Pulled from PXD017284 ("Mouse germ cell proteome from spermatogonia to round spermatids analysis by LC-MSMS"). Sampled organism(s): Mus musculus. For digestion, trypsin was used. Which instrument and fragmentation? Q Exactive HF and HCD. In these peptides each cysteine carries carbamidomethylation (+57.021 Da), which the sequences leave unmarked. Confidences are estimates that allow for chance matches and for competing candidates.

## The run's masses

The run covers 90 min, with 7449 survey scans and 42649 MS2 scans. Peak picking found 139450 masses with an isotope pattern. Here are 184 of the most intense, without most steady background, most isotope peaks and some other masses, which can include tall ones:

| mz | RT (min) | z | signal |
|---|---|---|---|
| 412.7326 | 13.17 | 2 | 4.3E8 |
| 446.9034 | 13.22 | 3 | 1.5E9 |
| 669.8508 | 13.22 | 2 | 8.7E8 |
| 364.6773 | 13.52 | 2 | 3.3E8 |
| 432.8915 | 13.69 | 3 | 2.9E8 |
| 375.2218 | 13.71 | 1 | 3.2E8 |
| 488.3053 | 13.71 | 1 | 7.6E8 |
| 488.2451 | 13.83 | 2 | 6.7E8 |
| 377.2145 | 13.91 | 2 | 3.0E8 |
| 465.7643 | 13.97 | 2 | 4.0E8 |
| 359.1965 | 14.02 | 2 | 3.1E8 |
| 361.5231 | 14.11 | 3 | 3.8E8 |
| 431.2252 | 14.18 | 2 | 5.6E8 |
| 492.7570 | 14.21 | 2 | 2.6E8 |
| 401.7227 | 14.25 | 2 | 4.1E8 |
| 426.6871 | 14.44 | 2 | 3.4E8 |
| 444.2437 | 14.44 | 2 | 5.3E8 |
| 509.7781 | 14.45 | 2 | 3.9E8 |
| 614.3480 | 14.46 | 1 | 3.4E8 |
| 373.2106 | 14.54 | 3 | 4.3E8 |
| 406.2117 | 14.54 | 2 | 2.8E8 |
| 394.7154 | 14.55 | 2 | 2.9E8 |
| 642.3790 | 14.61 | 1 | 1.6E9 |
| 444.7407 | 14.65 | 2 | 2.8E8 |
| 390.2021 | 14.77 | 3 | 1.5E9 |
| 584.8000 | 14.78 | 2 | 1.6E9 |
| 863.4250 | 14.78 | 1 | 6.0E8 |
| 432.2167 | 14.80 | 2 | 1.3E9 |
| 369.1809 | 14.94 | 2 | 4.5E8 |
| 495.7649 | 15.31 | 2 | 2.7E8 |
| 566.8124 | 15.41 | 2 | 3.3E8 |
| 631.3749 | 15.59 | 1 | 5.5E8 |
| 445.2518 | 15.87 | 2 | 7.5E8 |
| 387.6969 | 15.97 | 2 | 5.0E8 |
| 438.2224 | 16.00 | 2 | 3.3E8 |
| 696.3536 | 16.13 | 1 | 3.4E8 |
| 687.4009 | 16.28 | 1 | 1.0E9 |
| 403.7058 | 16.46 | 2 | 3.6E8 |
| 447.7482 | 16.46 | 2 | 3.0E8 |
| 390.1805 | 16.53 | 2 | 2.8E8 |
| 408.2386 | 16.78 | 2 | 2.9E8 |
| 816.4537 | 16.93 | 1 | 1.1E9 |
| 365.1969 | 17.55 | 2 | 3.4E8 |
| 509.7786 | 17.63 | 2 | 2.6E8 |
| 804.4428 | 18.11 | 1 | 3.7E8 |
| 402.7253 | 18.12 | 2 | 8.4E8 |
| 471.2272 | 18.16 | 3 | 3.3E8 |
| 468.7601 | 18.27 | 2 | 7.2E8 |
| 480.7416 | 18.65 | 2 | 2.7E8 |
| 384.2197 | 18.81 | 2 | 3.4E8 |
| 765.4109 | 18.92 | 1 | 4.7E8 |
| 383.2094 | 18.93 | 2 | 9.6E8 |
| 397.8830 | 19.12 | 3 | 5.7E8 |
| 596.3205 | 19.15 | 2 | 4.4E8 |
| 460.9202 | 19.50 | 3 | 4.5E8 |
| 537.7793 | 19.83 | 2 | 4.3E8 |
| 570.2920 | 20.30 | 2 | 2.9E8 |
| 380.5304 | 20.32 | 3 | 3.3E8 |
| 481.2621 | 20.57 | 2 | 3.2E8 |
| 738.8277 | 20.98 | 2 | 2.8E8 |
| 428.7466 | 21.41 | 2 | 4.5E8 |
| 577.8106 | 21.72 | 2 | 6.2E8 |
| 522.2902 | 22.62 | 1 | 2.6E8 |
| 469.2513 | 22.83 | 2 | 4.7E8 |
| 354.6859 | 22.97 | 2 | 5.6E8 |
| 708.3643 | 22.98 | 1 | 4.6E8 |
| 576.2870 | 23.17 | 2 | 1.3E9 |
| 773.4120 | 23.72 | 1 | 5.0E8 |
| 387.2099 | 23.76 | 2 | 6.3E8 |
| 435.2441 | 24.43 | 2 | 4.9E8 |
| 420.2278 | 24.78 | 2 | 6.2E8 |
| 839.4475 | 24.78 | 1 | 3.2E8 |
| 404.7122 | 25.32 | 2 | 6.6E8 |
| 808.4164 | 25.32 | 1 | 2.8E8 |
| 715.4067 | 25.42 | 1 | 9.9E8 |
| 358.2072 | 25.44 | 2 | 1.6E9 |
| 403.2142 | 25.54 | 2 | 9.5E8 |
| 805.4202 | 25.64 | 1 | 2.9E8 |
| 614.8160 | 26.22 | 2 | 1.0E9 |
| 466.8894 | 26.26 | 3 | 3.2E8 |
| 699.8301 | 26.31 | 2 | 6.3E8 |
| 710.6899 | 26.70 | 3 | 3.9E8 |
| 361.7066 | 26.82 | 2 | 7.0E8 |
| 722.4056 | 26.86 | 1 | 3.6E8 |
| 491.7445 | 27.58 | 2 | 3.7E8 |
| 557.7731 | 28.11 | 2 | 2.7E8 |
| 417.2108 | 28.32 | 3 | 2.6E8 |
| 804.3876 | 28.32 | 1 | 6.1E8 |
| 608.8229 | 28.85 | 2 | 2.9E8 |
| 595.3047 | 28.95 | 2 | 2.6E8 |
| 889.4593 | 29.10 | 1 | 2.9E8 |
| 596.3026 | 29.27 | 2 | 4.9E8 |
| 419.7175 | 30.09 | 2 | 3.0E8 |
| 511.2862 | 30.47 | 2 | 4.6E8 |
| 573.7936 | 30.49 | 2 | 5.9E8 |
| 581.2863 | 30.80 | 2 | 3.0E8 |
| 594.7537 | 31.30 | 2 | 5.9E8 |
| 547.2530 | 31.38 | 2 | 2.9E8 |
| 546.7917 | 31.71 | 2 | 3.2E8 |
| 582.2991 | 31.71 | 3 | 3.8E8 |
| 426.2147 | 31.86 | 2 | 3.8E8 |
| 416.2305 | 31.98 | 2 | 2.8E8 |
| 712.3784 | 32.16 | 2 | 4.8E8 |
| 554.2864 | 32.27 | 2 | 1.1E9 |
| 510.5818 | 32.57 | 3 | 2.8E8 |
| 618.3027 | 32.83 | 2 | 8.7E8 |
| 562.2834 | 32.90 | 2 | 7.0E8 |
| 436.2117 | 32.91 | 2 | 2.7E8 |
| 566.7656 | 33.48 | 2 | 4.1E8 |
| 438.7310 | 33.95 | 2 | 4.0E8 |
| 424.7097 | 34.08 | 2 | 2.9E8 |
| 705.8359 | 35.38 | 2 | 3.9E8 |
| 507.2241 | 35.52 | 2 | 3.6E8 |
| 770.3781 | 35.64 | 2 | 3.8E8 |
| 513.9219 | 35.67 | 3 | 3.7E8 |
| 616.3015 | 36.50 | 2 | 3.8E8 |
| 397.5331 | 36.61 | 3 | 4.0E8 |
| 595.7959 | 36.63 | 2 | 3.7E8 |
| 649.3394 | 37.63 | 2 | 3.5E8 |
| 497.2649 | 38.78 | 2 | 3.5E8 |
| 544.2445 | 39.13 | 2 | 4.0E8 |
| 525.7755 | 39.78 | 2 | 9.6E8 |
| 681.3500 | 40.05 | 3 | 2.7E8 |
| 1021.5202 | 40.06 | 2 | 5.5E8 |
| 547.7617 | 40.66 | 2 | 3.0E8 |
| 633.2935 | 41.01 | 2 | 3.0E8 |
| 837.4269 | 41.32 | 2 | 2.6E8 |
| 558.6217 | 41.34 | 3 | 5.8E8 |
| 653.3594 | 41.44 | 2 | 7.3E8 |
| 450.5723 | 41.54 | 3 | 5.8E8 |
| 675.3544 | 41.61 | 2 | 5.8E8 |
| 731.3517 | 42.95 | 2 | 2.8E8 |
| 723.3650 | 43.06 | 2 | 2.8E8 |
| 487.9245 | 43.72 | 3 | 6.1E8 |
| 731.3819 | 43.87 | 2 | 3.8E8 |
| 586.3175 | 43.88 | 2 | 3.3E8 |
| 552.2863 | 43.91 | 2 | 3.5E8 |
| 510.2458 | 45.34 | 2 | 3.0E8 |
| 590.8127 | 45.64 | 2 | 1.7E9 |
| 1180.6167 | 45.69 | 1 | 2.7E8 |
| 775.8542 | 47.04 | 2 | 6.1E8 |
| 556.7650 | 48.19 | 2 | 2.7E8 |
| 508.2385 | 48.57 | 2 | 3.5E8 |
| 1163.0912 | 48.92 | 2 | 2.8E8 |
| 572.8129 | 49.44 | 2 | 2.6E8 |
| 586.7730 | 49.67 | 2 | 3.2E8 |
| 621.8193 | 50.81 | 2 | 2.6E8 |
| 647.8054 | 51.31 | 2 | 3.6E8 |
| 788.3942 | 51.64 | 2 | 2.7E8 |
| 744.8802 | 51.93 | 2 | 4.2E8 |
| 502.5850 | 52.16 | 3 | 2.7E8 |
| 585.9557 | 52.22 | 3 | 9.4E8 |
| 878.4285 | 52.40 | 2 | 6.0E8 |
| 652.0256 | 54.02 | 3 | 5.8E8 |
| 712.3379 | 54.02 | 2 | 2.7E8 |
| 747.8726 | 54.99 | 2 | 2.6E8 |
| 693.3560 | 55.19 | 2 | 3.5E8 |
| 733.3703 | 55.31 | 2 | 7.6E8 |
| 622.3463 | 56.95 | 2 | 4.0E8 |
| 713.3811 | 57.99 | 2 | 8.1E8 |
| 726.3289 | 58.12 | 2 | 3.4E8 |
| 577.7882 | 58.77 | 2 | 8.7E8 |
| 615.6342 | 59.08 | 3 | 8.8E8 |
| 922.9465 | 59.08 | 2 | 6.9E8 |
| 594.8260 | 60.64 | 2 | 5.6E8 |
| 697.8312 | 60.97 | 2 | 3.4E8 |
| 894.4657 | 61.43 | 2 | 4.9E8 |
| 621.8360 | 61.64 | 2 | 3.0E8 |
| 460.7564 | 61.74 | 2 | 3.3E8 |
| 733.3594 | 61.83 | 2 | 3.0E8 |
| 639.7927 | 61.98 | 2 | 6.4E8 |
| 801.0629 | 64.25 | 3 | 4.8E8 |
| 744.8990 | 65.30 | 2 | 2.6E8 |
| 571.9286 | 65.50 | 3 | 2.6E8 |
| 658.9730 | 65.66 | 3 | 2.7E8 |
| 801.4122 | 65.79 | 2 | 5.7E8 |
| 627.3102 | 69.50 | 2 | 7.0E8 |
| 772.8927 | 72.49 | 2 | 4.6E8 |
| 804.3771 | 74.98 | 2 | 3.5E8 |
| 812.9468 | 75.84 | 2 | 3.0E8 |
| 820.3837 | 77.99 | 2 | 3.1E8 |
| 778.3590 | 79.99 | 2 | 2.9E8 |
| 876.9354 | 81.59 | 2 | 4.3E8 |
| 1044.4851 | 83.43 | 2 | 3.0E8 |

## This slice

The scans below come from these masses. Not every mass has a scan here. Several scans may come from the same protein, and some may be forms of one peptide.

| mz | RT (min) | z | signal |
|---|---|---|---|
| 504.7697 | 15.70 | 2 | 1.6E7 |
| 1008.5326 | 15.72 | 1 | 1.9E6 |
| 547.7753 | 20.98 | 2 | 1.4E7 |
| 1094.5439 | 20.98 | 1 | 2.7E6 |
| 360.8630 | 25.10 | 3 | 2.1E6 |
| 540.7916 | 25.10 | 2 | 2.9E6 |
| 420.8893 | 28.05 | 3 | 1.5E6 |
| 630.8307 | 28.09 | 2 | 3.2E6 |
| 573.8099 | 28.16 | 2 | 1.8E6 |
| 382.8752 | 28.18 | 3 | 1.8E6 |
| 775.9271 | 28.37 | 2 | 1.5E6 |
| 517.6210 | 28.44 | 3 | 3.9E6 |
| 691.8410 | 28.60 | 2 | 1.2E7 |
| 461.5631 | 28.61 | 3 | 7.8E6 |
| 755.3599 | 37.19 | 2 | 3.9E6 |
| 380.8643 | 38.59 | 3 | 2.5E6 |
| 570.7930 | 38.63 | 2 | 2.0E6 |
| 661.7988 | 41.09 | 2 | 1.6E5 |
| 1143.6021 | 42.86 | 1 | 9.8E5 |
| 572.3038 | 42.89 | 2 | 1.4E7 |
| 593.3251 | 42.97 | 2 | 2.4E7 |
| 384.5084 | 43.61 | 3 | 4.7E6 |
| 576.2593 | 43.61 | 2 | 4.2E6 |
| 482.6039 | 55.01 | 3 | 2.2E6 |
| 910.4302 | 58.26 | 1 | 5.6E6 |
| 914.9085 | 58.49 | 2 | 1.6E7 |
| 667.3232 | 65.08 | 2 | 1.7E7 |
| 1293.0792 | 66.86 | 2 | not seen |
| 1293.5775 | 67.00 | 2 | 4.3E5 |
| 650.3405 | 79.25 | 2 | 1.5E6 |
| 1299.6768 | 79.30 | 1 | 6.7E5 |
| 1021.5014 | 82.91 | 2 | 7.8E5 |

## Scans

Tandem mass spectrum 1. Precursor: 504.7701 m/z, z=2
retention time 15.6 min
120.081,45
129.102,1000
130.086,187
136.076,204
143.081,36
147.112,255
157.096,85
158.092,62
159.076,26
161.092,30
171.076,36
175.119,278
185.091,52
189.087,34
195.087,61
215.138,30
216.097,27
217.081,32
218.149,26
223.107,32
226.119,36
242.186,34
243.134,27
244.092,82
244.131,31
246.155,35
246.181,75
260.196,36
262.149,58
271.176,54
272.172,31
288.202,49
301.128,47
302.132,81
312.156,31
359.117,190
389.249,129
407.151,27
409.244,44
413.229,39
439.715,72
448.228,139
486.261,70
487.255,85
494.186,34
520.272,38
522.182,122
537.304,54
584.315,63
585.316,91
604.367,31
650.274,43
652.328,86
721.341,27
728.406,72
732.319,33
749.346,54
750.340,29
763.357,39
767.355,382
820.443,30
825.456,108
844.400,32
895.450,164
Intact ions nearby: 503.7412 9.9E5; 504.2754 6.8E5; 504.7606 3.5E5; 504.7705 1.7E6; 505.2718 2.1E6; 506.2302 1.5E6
Identified fragments:
y1	147.112
y2	246.181
y3	409.244
y4	537.304
y5	652.328
y6	767.355
y7	895.450
y7²⁺	448.228
b2	242.186
b6	763.357
y1-H2O	129.102
y1-NH3	130.086
y4-NH3	520.272
y6-H2O	749.346
y7-NH3²⁺	439.715
internal-DDQ	359.117
internal-DDQY	522.182
Imm-Y	136.076
Plausible peptides:
1. IKDDQYVK - confident, 99%
From: Dynein regulatory complex protein 1 (Drc1, Q3USS3)

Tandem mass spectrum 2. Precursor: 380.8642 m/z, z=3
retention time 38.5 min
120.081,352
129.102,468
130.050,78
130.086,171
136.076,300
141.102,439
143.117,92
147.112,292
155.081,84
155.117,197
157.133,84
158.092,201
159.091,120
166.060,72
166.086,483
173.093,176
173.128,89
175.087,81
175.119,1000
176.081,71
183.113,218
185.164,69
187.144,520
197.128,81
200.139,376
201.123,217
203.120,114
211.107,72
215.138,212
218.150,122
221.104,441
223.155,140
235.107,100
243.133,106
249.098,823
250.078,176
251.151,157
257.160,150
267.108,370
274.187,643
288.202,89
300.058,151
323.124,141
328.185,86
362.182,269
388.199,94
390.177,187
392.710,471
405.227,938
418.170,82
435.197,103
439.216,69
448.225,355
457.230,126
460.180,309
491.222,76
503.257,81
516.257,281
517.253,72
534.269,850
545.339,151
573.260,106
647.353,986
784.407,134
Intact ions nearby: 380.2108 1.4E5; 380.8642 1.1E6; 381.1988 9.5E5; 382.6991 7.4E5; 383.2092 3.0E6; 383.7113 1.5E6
Identified fragments:
y1	175.119
y2	274.187
y3	405.227
y4	534.269
y5	647.353
y6	784.407
y6²⁺	392.710
y7²⁺	457.230
y1-NH3	158.092
y2-NH3	257.160
y3-NH3	388.199
y4-H2O	516.257
y7-H2O²⁺	448.225
b2-NH3	211.107
a2	200.139
internal-LE-CO	215.138
internal-HL-CO	223.155
internal-LE	243.133
internal-EH-H2O	249.098
internal-HL	251.151
internal-EH	267.108
Plausible peptides:
1. NLEHLEMVR - confident, 99%
From: F-box only protein 38 (Fbxo38, Q8BMI0)

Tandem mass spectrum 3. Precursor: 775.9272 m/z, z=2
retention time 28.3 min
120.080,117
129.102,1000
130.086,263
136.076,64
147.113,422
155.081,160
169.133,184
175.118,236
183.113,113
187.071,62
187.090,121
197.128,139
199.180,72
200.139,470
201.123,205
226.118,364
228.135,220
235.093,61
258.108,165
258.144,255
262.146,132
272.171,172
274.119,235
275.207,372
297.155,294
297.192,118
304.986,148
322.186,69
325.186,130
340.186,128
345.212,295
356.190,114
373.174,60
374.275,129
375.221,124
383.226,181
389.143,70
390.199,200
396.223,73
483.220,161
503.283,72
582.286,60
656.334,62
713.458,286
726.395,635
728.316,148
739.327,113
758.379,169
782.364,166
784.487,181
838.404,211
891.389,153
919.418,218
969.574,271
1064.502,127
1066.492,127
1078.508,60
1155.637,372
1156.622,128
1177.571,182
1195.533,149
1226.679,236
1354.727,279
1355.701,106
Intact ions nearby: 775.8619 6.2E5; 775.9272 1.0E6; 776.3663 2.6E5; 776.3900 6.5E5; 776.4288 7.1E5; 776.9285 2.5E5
Identified fragments:
y1	147.113
y2	275.207
y3	374.275
y6	713.458
y7	784.487
y9	969.574
y11	1155.637
y12	1226.679
y14	1354.727
y15²⁺	726.395
b2	197.128
b4	325.186
b5	396.223
b7	582.286
b10	838.404
b12	1064.502
b13	1177.571
y1-H2O	129.102
y1-NH3	130.086
a2	169.133
a4	297.192
internal-PGA	226.118
internal-AGE	258.108
internal-QAP	297.155
internal-PEL	340.186
internal-PGAAGE	483.220
Plausible peptides:
1. VPGAAGEGQAPELVKK - confident, 99%
From: Glycerol-3-phosphate acyltransferase 2, mitochondrial (Gpat2, Q14DK4)
Likely co-fragmented peptide: NLQEFHSQYQEK (2+, m/z 775.86): b2 228.135, b3 356.190, y6 782.364, y8 1066.492, y9 1195.533

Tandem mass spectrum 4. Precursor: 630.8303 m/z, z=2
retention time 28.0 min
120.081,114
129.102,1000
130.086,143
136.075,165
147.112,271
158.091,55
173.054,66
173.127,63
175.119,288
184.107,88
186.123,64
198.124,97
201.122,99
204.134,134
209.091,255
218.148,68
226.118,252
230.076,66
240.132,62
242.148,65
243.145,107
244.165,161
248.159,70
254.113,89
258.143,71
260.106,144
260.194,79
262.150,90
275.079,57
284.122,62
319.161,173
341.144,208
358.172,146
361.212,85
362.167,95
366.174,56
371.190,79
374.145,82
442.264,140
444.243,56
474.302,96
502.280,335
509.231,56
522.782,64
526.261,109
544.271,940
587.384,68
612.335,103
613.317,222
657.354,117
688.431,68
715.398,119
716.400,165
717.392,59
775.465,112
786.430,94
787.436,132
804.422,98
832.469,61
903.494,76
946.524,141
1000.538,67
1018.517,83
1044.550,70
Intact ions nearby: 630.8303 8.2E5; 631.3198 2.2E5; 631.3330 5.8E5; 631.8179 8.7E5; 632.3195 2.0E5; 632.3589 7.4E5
Identified fragments:
y1	147.112
y2	204.134
y3	319.161
y5	544.271
y6	657.354
y7	804.422
y8	903.494
y9	1018.517
b2	243.145
b3	358.172
b6	717.392
y1-H2O	129.102
y1-NH3	130.086
y2-H2O	186.123
y5-H2O	526.261
b2-NH3	226.118
b3-NH3	341.144
Imm-F	120.081
Plausible peptides:
1. NKDVFIPQDGK - confident, 99%
From: Cysteine--tRNA ligase, cytoplasmic (Cars1, Q9ER72)
Likely co-fragmented peptide: DGGSGNSTIIVSR (2+, m/z 631.82): b2 173.054, y1 175.119, b3 230.076, y2 262.150, y4 474.302, y5 587.384, y6 688.431, y7 775.465, y9 946.524

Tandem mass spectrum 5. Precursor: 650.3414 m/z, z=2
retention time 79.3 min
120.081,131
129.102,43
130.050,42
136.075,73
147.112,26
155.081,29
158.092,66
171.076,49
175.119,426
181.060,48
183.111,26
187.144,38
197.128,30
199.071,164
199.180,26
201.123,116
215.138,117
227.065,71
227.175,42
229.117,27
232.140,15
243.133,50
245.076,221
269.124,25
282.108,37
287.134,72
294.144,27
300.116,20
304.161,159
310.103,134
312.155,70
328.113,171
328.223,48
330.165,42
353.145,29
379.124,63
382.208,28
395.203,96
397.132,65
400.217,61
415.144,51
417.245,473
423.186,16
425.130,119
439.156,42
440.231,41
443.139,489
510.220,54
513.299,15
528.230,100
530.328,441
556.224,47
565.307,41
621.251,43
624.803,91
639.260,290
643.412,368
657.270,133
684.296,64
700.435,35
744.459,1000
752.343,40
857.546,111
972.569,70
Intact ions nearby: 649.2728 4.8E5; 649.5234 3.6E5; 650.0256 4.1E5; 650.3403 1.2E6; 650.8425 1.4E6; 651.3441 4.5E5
Identified fragments:
y1	175.119
y2	304.161
y3	417.245
y4	530.328
y5	643.412
y6	744.459
y7	857.546
y8	972.569
b2	199.071
b3	328.113
b4	443.139
b5	556.224
b6	657.270
y1-NH3	158.092
y2-NH3	287.134
y3-NH3	400.217
y4-NH3	513.299
b2-H2O	181.060
b3-H2O	310.103
b4-H2O	425.130
b6-H2O	639.260
b7-H2O	752.343
a2	171.076
a3	300.116
a4	415.144
a5	528.230
internal-IT-CO	187.144
internal-IT-H2O	197.128
internal-LI-CO	199.180
internal-DI-CO	201.123
internal-IT	215.138
internal-ED-H2O	227.065
internal-LI	227.175
internal-DI	229.117
internal-LE	243.133
internal-ED	245.076
internal-DIT-H2O	312.155
internal-ITL	328.223
internal-DIT	330.165
Plausible peptides:
1. [Gln->pyro-Glu]-QSEDITLILER - confident, 99%
From: Dynein regulatory complex protein 1 (Drc1, Q3USS3)

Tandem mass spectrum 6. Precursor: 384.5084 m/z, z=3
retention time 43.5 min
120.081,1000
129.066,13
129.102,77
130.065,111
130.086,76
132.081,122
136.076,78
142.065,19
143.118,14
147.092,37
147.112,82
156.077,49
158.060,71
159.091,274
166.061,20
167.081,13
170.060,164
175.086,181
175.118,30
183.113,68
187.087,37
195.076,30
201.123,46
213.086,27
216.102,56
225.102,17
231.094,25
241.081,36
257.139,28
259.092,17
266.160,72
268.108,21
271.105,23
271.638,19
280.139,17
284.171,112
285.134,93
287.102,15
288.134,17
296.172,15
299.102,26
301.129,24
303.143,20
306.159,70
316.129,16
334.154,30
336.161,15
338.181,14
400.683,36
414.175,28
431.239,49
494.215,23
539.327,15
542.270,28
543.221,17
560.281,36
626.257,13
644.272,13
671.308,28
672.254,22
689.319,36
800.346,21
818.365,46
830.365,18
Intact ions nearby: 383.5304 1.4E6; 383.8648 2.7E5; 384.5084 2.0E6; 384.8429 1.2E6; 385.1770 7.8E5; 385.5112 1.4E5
Identified fragments:
y1	147.112
y2	284.171
y3	431.239
y4	560.281
y5	689.319
y6	818.365
b2	334.154
y1-H2O	129.102
y1-NH3	130.086
y2-H2O	266.160
y4-H2O	542.270
y4-H2O²⁺	271.638
y5-H2O	671.308
y5-H2O²⁺	336.161
y6-H2O²⁺	400.683
y7-NH3²⁺	494.215
a2	306.159
internal-EE-H2O	241.081
internal-FH-CO	257.139
internal-EE	259.092
internal-FH	285.134
internal-WE-CO	288.134
internal-WE	316.129
internal-EFH	414.175
internal-EEFH	543.221
Imm-F	120.081
Imm-W	159.091
Plausible peptides:
1. FWEEEFHK - confident, 99%
From: Cysteine--tRNA ligase, cytoplasmic (Cars1, Q9ER72)

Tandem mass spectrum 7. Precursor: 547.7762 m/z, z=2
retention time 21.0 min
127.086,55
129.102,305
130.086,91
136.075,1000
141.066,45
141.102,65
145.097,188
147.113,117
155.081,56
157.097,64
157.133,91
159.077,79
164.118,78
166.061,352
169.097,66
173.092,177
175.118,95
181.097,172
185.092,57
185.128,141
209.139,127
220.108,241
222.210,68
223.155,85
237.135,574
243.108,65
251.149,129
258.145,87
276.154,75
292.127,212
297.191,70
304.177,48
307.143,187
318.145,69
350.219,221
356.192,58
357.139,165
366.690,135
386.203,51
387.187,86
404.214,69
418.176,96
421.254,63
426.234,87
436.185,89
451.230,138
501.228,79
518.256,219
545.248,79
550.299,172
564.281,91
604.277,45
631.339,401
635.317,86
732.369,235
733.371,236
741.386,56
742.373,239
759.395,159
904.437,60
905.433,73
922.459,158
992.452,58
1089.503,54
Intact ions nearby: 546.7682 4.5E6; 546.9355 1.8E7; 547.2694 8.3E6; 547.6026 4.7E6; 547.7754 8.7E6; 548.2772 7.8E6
Identified fragments:
y1	147.113
y2	276.154
y3	404.214
y4	518.256
y5	631.339
y6	759.395
y7	922.459
b2	173.092
y1-H2O	129.102
y1-NH3	130.086
y2-H2O	258.145
y3-H2O	386.203
y3-NH3	387.187
y4-NH3	501.228
y6-H2O	741.386
y6-NH3	742.373
y7-NH3	905.433
b2-H2O	155.081
b3-H2O	318.145
a2	145.097
internal-QLN	356.192
Imm-Y	136.075
Plausible peptides:
1. ATYQLNQEK - confident, 99%
From: Dynein regulatory complex protein 1 (Drc1, Q3USS3)
Likely co-fragmented peptide: VHLAEPSGDPAKECK (3+, m/z 546.60): b2 237.135, y2 307.143, b3 350.219, b4 421.254, y3 436.185, b5 550.299, y4 564.281, y5 635.317, y6 732.369

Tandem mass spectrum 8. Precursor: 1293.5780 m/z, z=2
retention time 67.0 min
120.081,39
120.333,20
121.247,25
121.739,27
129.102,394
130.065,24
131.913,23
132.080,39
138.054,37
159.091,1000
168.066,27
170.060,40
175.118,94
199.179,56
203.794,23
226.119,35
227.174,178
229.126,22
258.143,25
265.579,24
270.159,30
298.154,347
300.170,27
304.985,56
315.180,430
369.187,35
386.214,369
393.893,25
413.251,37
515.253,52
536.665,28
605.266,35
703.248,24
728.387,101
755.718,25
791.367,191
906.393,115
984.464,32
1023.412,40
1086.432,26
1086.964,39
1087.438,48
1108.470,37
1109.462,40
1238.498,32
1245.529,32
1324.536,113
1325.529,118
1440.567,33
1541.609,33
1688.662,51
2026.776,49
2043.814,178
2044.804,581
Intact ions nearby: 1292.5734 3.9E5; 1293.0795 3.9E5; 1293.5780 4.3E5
Identified fragments:
y1	175.118
y4	386.214
y5	515.253
y7	791.367
y8	906.393
y10	1108.470
y12	1324.536
y19	2043.814
y20²⁺	1086.432
b2	227.174
b3	413.251
y4-NH3	369.187
y19-NH3	2026.776
a2	199.179
internal-LW	300.170
internal-WK	315.180
Imm-F	120.081
Imm-W	159.091
y12 iso1	1325.529
y19 iso1	2044.804
Plausible peptides:
1. LLWKPSGDFTDSESDDFEEPGGR picked at isotope +2 - fairly confident, 90%
From: Glycerol-3-phosphate acyltransferase 2, mitochondrial (Gpat2, Q14DK4)

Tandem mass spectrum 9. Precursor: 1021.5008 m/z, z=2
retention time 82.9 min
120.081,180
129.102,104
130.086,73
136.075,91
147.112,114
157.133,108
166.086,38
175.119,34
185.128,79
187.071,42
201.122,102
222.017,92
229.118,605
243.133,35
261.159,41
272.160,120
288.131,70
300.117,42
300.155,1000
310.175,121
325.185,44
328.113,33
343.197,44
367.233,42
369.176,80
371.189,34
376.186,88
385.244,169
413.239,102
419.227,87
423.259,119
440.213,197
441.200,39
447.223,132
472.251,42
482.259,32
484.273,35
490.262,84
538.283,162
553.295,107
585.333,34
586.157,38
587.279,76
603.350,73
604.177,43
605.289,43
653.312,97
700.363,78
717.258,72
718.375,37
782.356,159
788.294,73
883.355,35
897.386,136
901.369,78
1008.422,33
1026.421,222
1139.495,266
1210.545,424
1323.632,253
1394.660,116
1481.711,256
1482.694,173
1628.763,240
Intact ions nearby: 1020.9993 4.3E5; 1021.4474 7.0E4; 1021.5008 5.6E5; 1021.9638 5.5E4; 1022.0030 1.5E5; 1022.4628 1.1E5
Identified fragments:
y1	147.112
y2	310.175
y3	423.259
y4	538.283
y5	653.312
y6	782.356
y7	897.386
y8	1026.421
y10	1210.545
y11	1323.632
y12	1394.660
y14	1628.763
b2	229.118
b3	300.155
b4	413.239
b7	718.375
y1-H2O	129.102
y1-NH3	130.086
y8-H2O	1008.422
b7-H2O	700.363
a2	201.122
a3	272.160
a4	385.244
internal-AI-CO	157.133
internal-AI	185.128
internal-DA	187.071
internal-IE	243.133
internal-IF	261.159
internal-SALA	343.197
internal-AIFS	419.227
internal-DAIF	447.223
Imm-F	120.081
Imm-Y	136.075
Plausible peptides:
1. LDAIFSALAIEDEDDLYK picked at isotope +1 - confident, 99%
From: Dynein regulatory complex protein 1 (Drc1, Q3USS3)

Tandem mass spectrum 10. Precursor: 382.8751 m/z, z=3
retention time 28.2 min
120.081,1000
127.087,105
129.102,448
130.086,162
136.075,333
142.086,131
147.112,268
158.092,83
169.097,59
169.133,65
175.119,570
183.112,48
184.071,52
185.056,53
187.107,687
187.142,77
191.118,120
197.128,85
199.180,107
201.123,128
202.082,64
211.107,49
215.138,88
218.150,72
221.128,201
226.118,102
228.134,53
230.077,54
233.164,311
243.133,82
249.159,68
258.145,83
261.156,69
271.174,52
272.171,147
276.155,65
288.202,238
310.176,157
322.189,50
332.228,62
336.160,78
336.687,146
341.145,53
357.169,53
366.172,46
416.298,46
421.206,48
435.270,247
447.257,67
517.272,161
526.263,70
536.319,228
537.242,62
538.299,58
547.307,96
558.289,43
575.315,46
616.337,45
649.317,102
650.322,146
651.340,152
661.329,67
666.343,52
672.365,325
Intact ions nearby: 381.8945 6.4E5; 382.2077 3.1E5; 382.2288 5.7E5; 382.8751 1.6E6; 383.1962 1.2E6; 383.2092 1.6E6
Identified fragments:
y1	147.112
y3	332.228
y4	447.257
y5	575.315
y6	672.365
y6²⁺	336.687
y1-H2O	129.102
y1-NH3	130.086
y5-NH3	558.289
a2	187.107
internal-PQD	341.145
internal-PQDGK	526.263
Imm-F	120.081
Plausible peptides:
1. DVFIPQDGKK - confident, 99%
From: Cysteine--tRNA ligase, cytoplasmic (Cars1, Q9ER72)

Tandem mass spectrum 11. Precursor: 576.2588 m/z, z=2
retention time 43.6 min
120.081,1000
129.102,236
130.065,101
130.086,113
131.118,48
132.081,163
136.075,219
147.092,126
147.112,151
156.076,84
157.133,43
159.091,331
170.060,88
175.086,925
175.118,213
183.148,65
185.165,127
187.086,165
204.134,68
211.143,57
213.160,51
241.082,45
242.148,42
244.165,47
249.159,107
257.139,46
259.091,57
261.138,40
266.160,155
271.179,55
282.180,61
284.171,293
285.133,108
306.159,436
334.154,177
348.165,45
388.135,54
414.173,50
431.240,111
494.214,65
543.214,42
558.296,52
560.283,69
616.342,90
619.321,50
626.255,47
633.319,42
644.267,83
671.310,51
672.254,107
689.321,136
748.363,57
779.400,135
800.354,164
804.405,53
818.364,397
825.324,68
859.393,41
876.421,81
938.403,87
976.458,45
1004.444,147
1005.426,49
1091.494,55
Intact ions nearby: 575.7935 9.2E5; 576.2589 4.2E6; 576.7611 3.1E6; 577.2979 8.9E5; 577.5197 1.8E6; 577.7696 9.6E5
The same neutral mass as scan 6, at another charge and at about the same time. The peaks in common include that scan's b2, y1, y2, y3, y4, y5 and y6.
Identified fragments:
y1	147.112
y2	284.171
y3	431.240
y4	560.283
y5	689.321
y6	818.364
y7	1004.444
b2	334.154
y1-H2O	129.102
y1-NH3	130.086
y2-H2O	266.160
y5-H2O	671.310
y6-H2O	800.354
y7-NH3²⁺	494.214
a2	306.159
internal-EE-H2O	241.082
internal-FH-CO	257.139
internal-EE	259.091
internal-FH	285.133
internal-EEE	388.135
internal-EFH	414.173
internal-EEFH	543.214
Imm-F	120.081
Imm-W	159.091
Plausible peptides:
1. FWEEEFHK - confident, 99%
From: Cysteine--tRNA ligase, cytoplasmic (Cars1, Q9ER72)

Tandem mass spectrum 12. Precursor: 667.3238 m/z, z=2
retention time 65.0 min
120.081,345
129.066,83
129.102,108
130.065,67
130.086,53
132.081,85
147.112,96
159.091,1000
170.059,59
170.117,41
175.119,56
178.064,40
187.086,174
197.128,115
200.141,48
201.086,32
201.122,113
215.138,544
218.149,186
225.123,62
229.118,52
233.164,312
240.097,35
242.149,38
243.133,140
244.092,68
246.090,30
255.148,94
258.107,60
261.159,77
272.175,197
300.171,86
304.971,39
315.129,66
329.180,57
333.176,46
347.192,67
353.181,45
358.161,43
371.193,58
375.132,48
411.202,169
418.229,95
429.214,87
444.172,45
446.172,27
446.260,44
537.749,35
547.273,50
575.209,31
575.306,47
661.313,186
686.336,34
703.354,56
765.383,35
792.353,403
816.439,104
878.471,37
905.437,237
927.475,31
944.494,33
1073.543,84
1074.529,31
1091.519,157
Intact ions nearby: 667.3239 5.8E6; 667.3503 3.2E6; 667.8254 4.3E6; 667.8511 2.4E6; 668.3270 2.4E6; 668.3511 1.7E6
Identified fragments:
y1	147.112
y2	218.149
y3	347.192
y4	418.229
y5	547.273
y6	661.313
y7	792.353
y8	905.437
y9	1091.519
b2	243.133
b3	429.214
y1-H2O	129.102
y1-NH3	130.086
y2-H2O	200.141
y2-NH3	201.122
y3-H2O	329.180
y9-NH3²⁺	537.749
b2-H2O	225.123
b3-H2O	411.202
a2	215.138
internal-EA	201.086
internal-NE	244.092
internal-MN	246.090
internal-IW-CO	272.175
internal-IW	300.171
internal-NEA	315.129
internal-MNE	375.132
internal-NEAE	444.172
internal-MNEA	446.172
Imm-W	159.091
Plausible peptides:
1. EIWLMNEAEAK - confident, 99%
From: Dynein regulatory complex protein 1 (Drc1, Q3USS3)

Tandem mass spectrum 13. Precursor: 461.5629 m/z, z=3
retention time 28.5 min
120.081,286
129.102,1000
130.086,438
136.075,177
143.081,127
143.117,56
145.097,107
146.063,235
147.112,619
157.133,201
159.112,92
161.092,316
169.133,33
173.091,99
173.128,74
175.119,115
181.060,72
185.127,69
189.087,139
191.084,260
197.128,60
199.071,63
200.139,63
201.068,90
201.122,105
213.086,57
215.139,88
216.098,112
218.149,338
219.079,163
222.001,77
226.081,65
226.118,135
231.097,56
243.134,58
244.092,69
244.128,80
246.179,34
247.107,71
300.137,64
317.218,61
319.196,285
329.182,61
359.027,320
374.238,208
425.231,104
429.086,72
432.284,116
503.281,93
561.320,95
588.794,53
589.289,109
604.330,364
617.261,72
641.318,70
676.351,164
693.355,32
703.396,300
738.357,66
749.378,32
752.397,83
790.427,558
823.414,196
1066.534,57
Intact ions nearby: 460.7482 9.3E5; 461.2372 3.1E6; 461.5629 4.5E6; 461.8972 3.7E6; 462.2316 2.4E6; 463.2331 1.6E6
Identified fragments:
y1	147.112
y2	218.149
y3	319.196
y4	432.284
y5	561.320
y6	676.351
y7	823.414
y9	1066.534
y11²⁺	641.318
b2	189.087
y1-H2O	129.102
y1-NH3	130.086
y2-H2O	200.139
y2-NH3	201.122
y10-H2O²⁺	588.794
y10-NH3²⁺	589.289
a2	161.092
Imm-F	120.081
Plausible peptides:
1. TSQDKFDEITAK - confident, 99%
From: Dynein regulatory complex protein 1 (Drc1, Q3USS3)

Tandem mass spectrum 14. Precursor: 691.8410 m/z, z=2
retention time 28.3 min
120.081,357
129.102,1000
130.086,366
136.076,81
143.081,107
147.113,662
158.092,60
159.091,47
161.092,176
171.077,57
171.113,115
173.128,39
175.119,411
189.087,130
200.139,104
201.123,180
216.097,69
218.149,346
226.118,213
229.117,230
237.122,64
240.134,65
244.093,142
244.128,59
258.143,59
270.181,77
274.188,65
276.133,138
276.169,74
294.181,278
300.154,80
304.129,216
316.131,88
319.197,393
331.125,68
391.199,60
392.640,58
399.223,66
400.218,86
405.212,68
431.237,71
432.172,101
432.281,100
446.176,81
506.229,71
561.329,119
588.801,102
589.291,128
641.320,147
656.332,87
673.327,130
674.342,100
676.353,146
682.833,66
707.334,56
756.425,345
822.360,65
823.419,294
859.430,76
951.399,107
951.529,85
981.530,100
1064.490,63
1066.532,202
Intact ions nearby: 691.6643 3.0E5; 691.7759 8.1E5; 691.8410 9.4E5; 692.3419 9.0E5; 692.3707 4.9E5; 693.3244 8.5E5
The same neutral mass as scan 13, at another charge and at about the same time. The peaks in common include scan 13's y2, y3, y4, y5, y6, y7, y9 and y11²⁺.
Identified fragments:
y1	147.113
y2	218.149
y3	319.197
y4	432.281
y5	561.329
y6	676.353
y7	823.419
y9	1066.532
y11²⁺	641.320
b2	189.087
b4	432.172
b6	707.334
b7	822.360
b8	951.399
b9	1064.490
y1-H2O	129.102
y1-NH3	130.086
y2-H2O	200.139
y2-NH3	201.123
y10-H2O²⁺	588.801
y10-NH3²⁺	589.291
b2-H2O	171.077
a2	161.092
p-H2O²⁺	682.833
internal-SQ	216.097
internal-QD	244.093
internal-DK	244.128
internal-KF	276.169
internal-SQD	331.125
internal-DKF	391.199
Imm-F	120.081
Plausible peptides:
1. TSQDKFDEITAK - confident, 99%
From: Dynein regulatory complex protein 1 (Drc1, Q3USS3)

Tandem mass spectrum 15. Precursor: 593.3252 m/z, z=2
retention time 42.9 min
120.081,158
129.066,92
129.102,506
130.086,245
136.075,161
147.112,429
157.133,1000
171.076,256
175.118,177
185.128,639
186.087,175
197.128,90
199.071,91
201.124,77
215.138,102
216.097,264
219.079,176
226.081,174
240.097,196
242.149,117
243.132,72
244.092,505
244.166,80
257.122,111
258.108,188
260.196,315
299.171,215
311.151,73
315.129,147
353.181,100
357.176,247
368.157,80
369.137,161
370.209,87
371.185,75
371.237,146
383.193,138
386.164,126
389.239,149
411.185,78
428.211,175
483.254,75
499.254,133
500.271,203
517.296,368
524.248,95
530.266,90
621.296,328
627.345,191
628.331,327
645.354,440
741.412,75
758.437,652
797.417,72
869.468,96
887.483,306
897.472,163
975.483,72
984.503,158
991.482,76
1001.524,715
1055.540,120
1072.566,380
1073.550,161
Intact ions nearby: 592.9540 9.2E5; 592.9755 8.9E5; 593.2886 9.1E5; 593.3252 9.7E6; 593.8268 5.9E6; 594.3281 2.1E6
Identified fragments:
y1	147.112
y2	260.196
y3	389.239
y4	517.296
y5	645.354
y6	758.437
y7	887.483
y8	1001.524
y9	1072.566
b2	185.128
b3	299.171
b4	428.211
b7	797.417
y1-H2O	129.102
y1-NH3	130.086
y4-NH3	500.271
y5-H2O	627.345
y5-NH3	628.331
y6-NH3	741.412
y7-H2O	869.468
y8-NH3	984.503
y9-NH3	1055.540
b4-NH3	411.185
a2	157.133
internal-AN	186.087
internal-EL-CO	215.138
internal-NE-CO	216.097
internal-NE-H2O	226.081
internal-QE-H2O	240.097
internal-LQ	242.149
internal-EL	243.132
internal-NE	244.092
internal-QQ	257.122
internal-QE	258.108
internal-ANE	315.129
internal-NEL	357.176
internal-QQE-H2O	368.157
internal-LQQ	370.209
internal-QQE	386.164
internal-ELQQ	499.254
Plausible peptides:
1. LANELQQELK - confident, 99%
From: Dynein regulatory complex protein 1 (Drc1, Q3USS3)

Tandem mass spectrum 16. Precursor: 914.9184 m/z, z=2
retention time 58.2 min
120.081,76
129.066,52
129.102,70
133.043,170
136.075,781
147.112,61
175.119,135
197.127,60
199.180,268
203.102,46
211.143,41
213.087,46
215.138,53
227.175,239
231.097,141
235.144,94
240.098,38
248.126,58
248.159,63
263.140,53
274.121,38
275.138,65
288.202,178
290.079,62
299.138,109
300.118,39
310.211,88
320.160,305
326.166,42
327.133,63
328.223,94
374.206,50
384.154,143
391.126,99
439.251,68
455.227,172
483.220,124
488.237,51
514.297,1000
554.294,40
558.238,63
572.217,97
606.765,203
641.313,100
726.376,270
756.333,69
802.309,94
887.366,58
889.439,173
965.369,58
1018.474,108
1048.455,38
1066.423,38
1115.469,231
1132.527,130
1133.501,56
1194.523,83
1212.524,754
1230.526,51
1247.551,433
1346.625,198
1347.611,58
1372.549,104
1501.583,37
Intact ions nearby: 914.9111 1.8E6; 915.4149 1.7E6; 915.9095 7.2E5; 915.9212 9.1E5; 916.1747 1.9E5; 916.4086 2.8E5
Identified fragments:
y1	175.119
y2	288.202
y4	514.297
y6	726.376
y7	889.439
y8	1018.474
y9	1132.527
y10	1247.551
y11	1346.625
b3	320.160
b4	483.220
y10-NH3	1230.526
a2	129.102
a4	455.227
internal-PD	213.087
internal-YV-CO	235.144
internal-YV	263.140
internal-YY-CO	299.138
internal-YY	327.133
internal-GYY	384.154
Imm-Y	136.075
Plausible peptides:
1. VGYYVN[Deamidated]NEYPDPELR - leaning, 80%
2. VGYYVNN[Deamidated]EYPDPELR - doubtful, 15%
From: Histone chaperone ASF1B (Asf1b, Q9DAP7)

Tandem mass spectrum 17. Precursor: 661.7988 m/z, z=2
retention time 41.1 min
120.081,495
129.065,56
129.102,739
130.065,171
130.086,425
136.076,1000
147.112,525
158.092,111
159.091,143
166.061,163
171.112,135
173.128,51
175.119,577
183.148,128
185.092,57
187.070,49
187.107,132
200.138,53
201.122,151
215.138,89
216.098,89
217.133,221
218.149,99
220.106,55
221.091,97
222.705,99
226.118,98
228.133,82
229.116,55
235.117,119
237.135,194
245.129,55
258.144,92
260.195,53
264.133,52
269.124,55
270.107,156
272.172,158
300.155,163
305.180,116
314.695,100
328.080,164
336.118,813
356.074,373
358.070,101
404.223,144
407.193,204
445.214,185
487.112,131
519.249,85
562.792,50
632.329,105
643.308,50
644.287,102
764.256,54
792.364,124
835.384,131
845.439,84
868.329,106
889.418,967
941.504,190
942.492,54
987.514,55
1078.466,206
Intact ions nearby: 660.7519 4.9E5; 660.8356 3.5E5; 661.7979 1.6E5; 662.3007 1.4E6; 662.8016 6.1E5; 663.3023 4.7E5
Identified fragments:
y1	147.112
y7	868.329
y9	1078.466
b2	245.129
y1-H2O	129.102
y1-NH3	130.086
y2-H2O	258.144
a2	217.133
Imm-F	120.081
Plausible peptides:
1. PFPLEESSCEK - doubtful, 35%
2. other - leaning, 65%
From: F-box only protein 38 (Fbxo38, Q8BMI0), if the peptide is right

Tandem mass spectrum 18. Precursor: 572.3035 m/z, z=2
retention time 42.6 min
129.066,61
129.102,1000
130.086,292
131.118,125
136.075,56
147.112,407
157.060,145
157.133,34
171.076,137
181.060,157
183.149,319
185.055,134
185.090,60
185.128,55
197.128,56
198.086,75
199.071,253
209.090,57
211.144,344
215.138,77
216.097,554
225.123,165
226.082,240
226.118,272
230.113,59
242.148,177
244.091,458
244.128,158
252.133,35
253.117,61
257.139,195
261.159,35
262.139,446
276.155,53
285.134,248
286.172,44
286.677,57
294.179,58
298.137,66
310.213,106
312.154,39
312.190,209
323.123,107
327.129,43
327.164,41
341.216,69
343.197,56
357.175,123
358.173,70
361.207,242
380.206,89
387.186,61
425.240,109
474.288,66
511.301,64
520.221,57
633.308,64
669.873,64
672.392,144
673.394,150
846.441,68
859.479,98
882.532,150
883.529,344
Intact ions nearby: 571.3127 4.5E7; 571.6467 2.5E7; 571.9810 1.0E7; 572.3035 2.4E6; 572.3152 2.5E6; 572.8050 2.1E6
Identified fragments:
y1	147.112
y2	276.155
y4	520.221
y5	633.308
y7	859.479
b2	285.134
b4	511.301
y1-H2O	129.102
y1-NH3	130.086
y3-H2O	387.186
b3-H2O	380.206
b6-H2O²⁺	361.207
a2	257.139
Plausible peptides:
1. HFIIIDEEK - confident, 99%
From: Dynein regulatory complex protein 1 (Drc1, Q3USS3)
Likely co-fragmented peptide: NELQTDKPITPLVDK (3+, m/z 570.98): b2 244.091, y2 262.139, b3 357.175, y4 474.288, y6 672.392, y8 882.532

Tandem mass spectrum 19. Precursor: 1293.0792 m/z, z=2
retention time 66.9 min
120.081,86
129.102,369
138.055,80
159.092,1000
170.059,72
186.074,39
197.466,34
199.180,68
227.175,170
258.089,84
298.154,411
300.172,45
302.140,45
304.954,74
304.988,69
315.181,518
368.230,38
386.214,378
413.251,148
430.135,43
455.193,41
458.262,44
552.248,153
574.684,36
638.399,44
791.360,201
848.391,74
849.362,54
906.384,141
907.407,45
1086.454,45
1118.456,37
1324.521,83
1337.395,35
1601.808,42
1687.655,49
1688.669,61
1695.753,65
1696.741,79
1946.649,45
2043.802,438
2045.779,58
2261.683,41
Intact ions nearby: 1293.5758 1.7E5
Identified fragments:
y4	386.214
y7	791.360
y8	906.384
y12	1324.521
y15	1687.655
y19	2043.802
y20²⁺	1086.454
b2	227.175
b3	413.251
b5	638.399
a2	199.180
internal-WK	315.181
Imm-F	120.081
Imm-W	159.092
y15 iso1	1688.669
Plausible peptides:
1. LLWKPSGDFTDSESDDFEEPGGR picked at isotope +1 - fairly confident, 90%
From: Glycerol-3-phosphate acyltransferase 2, mitochondrial (Gpat2, Q14DK4)

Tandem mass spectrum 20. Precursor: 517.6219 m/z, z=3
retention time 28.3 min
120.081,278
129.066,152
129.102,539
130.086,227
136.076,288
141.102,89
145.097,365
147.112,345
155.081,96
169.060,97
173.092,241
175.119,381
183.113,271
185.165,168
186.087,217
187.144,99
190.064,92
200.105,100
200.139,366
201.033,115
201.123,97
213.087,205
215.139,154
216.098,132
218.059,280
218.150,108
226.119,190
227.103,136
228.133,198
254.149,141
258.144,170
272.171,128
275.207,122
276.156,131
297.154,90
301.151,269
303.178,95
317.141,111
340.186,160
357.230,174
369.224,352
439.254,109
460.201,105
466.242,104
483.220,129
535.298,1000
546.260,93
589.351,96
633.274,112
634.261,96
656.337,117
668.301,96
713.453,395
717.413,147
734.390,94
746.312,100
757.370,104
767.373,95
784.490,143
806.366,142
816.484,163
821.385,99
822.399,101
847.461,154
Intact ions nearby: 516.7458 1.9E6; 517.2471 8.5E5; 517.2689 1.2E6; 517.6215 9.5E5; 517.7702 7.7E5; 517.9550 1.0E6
Same neutral mass as scan 3, at another charge and at about the same time. Recurring here: that scan's y1, y2, y6 and y7.
Identified fragments:
y1	147.112
y2	275.207
y6	713.453
y6²⁺	357.230
y7	784.490
b3	254.149
b9	767.373
y1-H2O	129.102
y1-NH3	130.086
Plausible peptides:
1. VPGAAGEGQAPELVKK - fairly confident, 90%
From: Glycerol-3-phosphate acyltransferase 2, mitochondrial (Gpat2, Q14DK4)

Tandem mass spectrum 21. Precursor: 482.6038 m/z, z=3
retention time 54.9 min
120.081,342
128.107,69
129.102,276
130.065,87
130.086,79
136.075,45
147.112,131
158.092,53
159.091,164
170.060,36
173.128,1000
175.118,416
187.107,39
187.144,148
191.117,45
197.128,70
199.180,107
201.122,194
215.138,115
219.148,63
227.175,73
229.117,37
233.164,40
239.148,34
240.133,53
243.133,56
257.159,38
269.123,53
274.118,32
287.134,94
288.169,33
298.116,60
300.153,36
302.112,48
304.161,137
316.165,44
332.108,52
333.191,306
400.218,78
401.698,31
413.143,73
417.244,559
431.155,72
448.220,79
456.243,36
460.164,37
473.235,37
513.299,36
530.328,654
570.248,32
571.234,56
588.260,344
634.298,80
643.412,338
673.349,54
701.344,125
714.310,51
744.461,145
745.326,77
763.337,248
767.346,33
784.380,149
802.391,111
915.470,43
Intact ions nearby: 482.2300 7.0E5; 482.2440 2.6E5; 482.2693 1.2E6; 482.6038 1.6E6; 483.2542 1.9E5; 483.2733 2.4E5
Identified fragments:
y1	175.118
y2	304.161
y3	417.244
y4	530.328
y5	643.412
y6	744.461
b2	257.159
b4	473.235
b5	588.260
b6	701.344
b7	802.391
b7²⁺	401.698
b8	915.470
y1-NH3	158.092
y2-NH3	287.134
y3-NH3	400.218
y4-NH3	513.299
b2-H2O	239.148
b2-NH3	240.133
b2-H2O²⁺	120.081
b5-H2O	570.248
b5-NH3	571.234
b7-H2O	784.380
a6	673.349
internal-IT-CO	187.144
internal-IT-H2O	197.128
internal-LI-CO	199.180
internal-DI-CO	201.122
internal-IT	215.138
internal-LI	227.175
internal-DI	229.117
internal-LE	243.133
internal-SED	332.108
internal-QSED	460.164
Plausible peptides:
1. KQSEDITLILER picked at isotope +1 - confident, 99%
From: Dynein regulatory complex protein 1 (Drc1, Q3USS3)

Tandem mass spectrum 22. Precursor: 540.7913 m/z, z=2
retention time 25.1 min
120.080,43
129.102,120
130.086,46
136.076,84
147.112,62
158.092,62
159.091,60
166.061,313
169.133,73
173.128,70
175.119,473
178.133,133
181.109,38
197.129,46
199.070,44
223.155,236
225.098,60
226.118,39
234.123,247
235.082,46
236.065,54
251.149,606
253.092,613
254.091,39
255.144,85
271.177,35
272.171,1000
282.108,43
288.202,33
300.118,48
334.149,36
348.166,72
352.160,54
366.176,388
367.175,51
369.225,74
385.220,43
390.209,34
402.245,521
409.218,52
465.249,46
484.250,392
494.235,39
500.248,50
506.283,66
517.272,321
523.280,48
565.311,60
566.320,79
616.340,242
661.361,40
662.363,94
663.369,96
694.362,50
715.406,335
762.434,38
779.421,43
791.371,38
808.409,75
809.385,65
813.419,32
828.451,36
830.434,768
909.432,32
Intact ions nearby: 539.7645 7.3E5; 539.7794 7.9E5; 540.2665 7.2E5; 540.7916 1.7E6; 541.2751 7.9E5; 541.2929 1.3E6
Identified fragments:
y1	175.119
y2	288.202
y3	402.245
y4	517.272
y5	616.340
y6	715.406
y7	830.434
y8²⁺	484.250
b2	251.149
b3	366.176
b4	465.249
y1-NH3	158.092
y2-NH3	271.177
y3-NH3	385.220
y4-NH3	500.248
b3-H2O	348.166
a2	223.155
internal-HD-CO	225.098
internal-HD	253.092
internal-HDV	352.160
Plausible peptides:
1. LHDVVN[Deamidated]NLR - confident, 99%
From: Dynein regulatory complex protein 1 (Drc1, Q3USS3)

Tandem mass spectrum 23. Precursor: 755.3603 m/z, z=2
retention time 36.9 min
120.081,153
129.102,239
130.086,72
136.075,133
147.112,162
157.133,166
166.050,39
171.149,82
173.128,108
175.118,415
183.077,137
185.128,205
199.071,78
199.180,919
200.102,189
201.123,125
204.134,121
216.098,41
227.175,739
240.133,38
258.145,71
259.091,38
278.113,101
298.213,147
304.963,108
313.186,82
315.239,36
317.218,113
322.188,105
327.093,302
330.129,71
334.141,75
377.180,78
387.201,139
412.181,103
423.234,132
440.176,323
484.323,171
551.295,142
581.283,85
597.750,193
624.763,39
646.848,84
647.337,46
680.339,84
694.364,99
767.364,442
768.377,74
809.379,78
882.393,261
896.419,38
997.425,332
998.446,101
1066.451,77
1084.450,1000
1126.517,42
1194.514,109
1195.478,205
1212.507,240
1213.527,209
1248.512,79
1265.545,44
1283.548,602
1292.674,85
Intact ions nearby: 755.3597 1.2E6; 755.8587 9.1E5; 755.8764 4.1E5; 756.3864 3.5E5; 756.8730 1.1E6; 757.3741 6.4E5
Identified fragments:
y1	175.118
y2	322.188
y3	423.234
y4	551.295
y5	680.339
y6	767.364
y7	882.393
y8	997.425
y9	1084.450
y10	1212.507
y11	1283.548
b2	227.175
b3	298.213
y9-H2O	1066.451
y10-H2O	1194.514
y10-NH3	1195.478
y10-H2O²⁺	597.750
y11-H2O	1265.545
a2	199.180
internal-LA-CO	157.133
internal-LA	185.128
internal-AQ	200.102
internal-QS	216.098
internal-LAQ	313.186
internal-QTF	377.180
Imm-F	120.081
Plausible peptides:
1. LLAQSDDSEQTFR - confident, 99%
From: Serine/threonine-protein kinase 36 (Stk36, Q69ZM6)

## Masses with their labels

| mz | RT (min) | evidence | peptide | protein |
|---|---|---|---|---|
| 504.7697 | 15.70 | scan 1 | IKDDQYVK | Drc1 |
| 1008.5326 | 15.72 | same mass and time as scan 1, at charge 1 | IKDDQYVK | Drc1 |
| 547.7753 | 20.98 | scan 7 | ATYQLNQEK | Drc1 |
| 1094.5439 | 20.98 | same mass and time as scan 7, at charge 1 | ATYQLNQEK | Drc1 |
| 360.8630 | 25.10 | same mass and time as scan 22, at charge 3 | LHDVVN[Deamidated]NLR | Drc1 |
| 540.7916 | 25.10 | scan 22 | LHDVVN[Deamidated]NLR | Drc1 |
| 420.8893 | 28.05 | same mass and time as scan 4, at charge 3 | NKDVFIPQDGK | Cars1 |
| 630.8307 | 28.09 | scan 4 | NKDVFIPQDGK | Cars1 |
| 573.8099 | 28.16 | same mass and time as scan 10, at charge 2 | DVFIPQDGKK | Cars1 |
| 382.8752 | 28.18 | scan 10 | DVFIPQDGKK | Cars1 |
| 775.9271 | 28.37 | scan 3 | VPGAAGEGQAPELVKK | Gpat2 |
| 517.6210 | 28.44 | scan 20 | VPGAAGEGQAPELVKK | Gpat2 |
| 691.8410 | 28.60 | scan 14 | TSQDKFDEITAK | Drc1 |
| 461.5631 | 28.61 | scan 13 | TSQDKFDEITAK | Drc1 |
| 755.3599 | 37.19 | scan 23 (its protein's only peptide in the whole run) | LLAQSDDSEQTFR | Stk36 (rests on one peptide) |
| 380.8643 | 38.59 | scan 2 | NLEHLEMVR | Fbxo38 |
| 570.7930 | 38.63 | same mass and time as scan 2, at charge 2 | NLEHLEMVR | Fbxo38 |
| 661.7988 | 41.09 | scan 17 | PFPLEESSCEK (only a guess) | Fbxo38, if the peptide is right |
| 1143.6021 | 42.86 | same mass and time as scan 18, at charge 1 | HFIIIDEEK | Drc1 |
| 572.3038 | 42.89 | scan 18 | HFIIIDEEK | Drc1 |
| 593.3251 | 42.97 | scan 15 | LANELQQELK | Drc1 |
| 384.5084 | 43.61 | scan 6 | FWEEEFHK | Cars1 |
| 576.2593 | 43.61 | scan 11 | FWEEEFHK | Cars1 |
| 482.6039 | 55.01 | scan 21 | KQSEDITLILER picked at isotope +1 | Drc1 |
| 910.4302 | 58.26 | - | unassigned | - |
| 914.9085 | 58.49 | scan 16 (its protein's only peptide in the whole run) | VGYYVN[Deamidated]NEYPDPELR (site uncertain) | Asf1b (rests on one peptide) |
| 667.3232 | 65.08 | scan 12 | EIWLMNEAEAK | Drc1 |
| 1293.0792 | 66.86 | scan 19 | LLWKPSGDFTDSESDDFEEPGGR picked at isotope +1 | Gpat2 |
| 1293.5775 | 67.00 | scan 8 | LLWKPSGDFTDSESDDFEEPGGR picked at isotope +2 | Gpat2 |
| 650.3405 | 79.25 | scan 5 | [Gln->pyro-Glu]-QSEDITLILER | Drc1 |
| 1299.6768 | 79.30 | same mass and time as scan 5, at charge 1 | [Gln->pyro-Glu]-QSEDITLILER | Drc1 |
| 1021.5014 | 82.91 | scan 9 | LDAIFSALAIEDEDDLYK picked at isotope +1 | Drc1 |

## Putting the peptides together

- Scans 1, 5, 7, 9, 12, 13, 14, 15, 18, 21 and 22: 10 peptides of Dynein regulatory complex protein 1 (Drc1, Q3USS3). These scans cover residues 129-140, 174-191, 195-206, 307-315, 344-352, 389-397, 400-410 and 528-545 of its 753 residues.
- Scans 3, 8, 19 and 20: 2 peptides of Glycerol-3-phosphate acyltransferase 2, mitochondrial (Gpat2, Q14DK4). These scans cover residues 128-143 and 657-679 of its 801 residues.
- Scans 4, 6, 10 and 11: 3 peptides of Cysteine--tRNA ligase, cytoplasmic (Cars1, Q9ER72). These scans cover residues 121-132 and 301-308 of its 831 residues.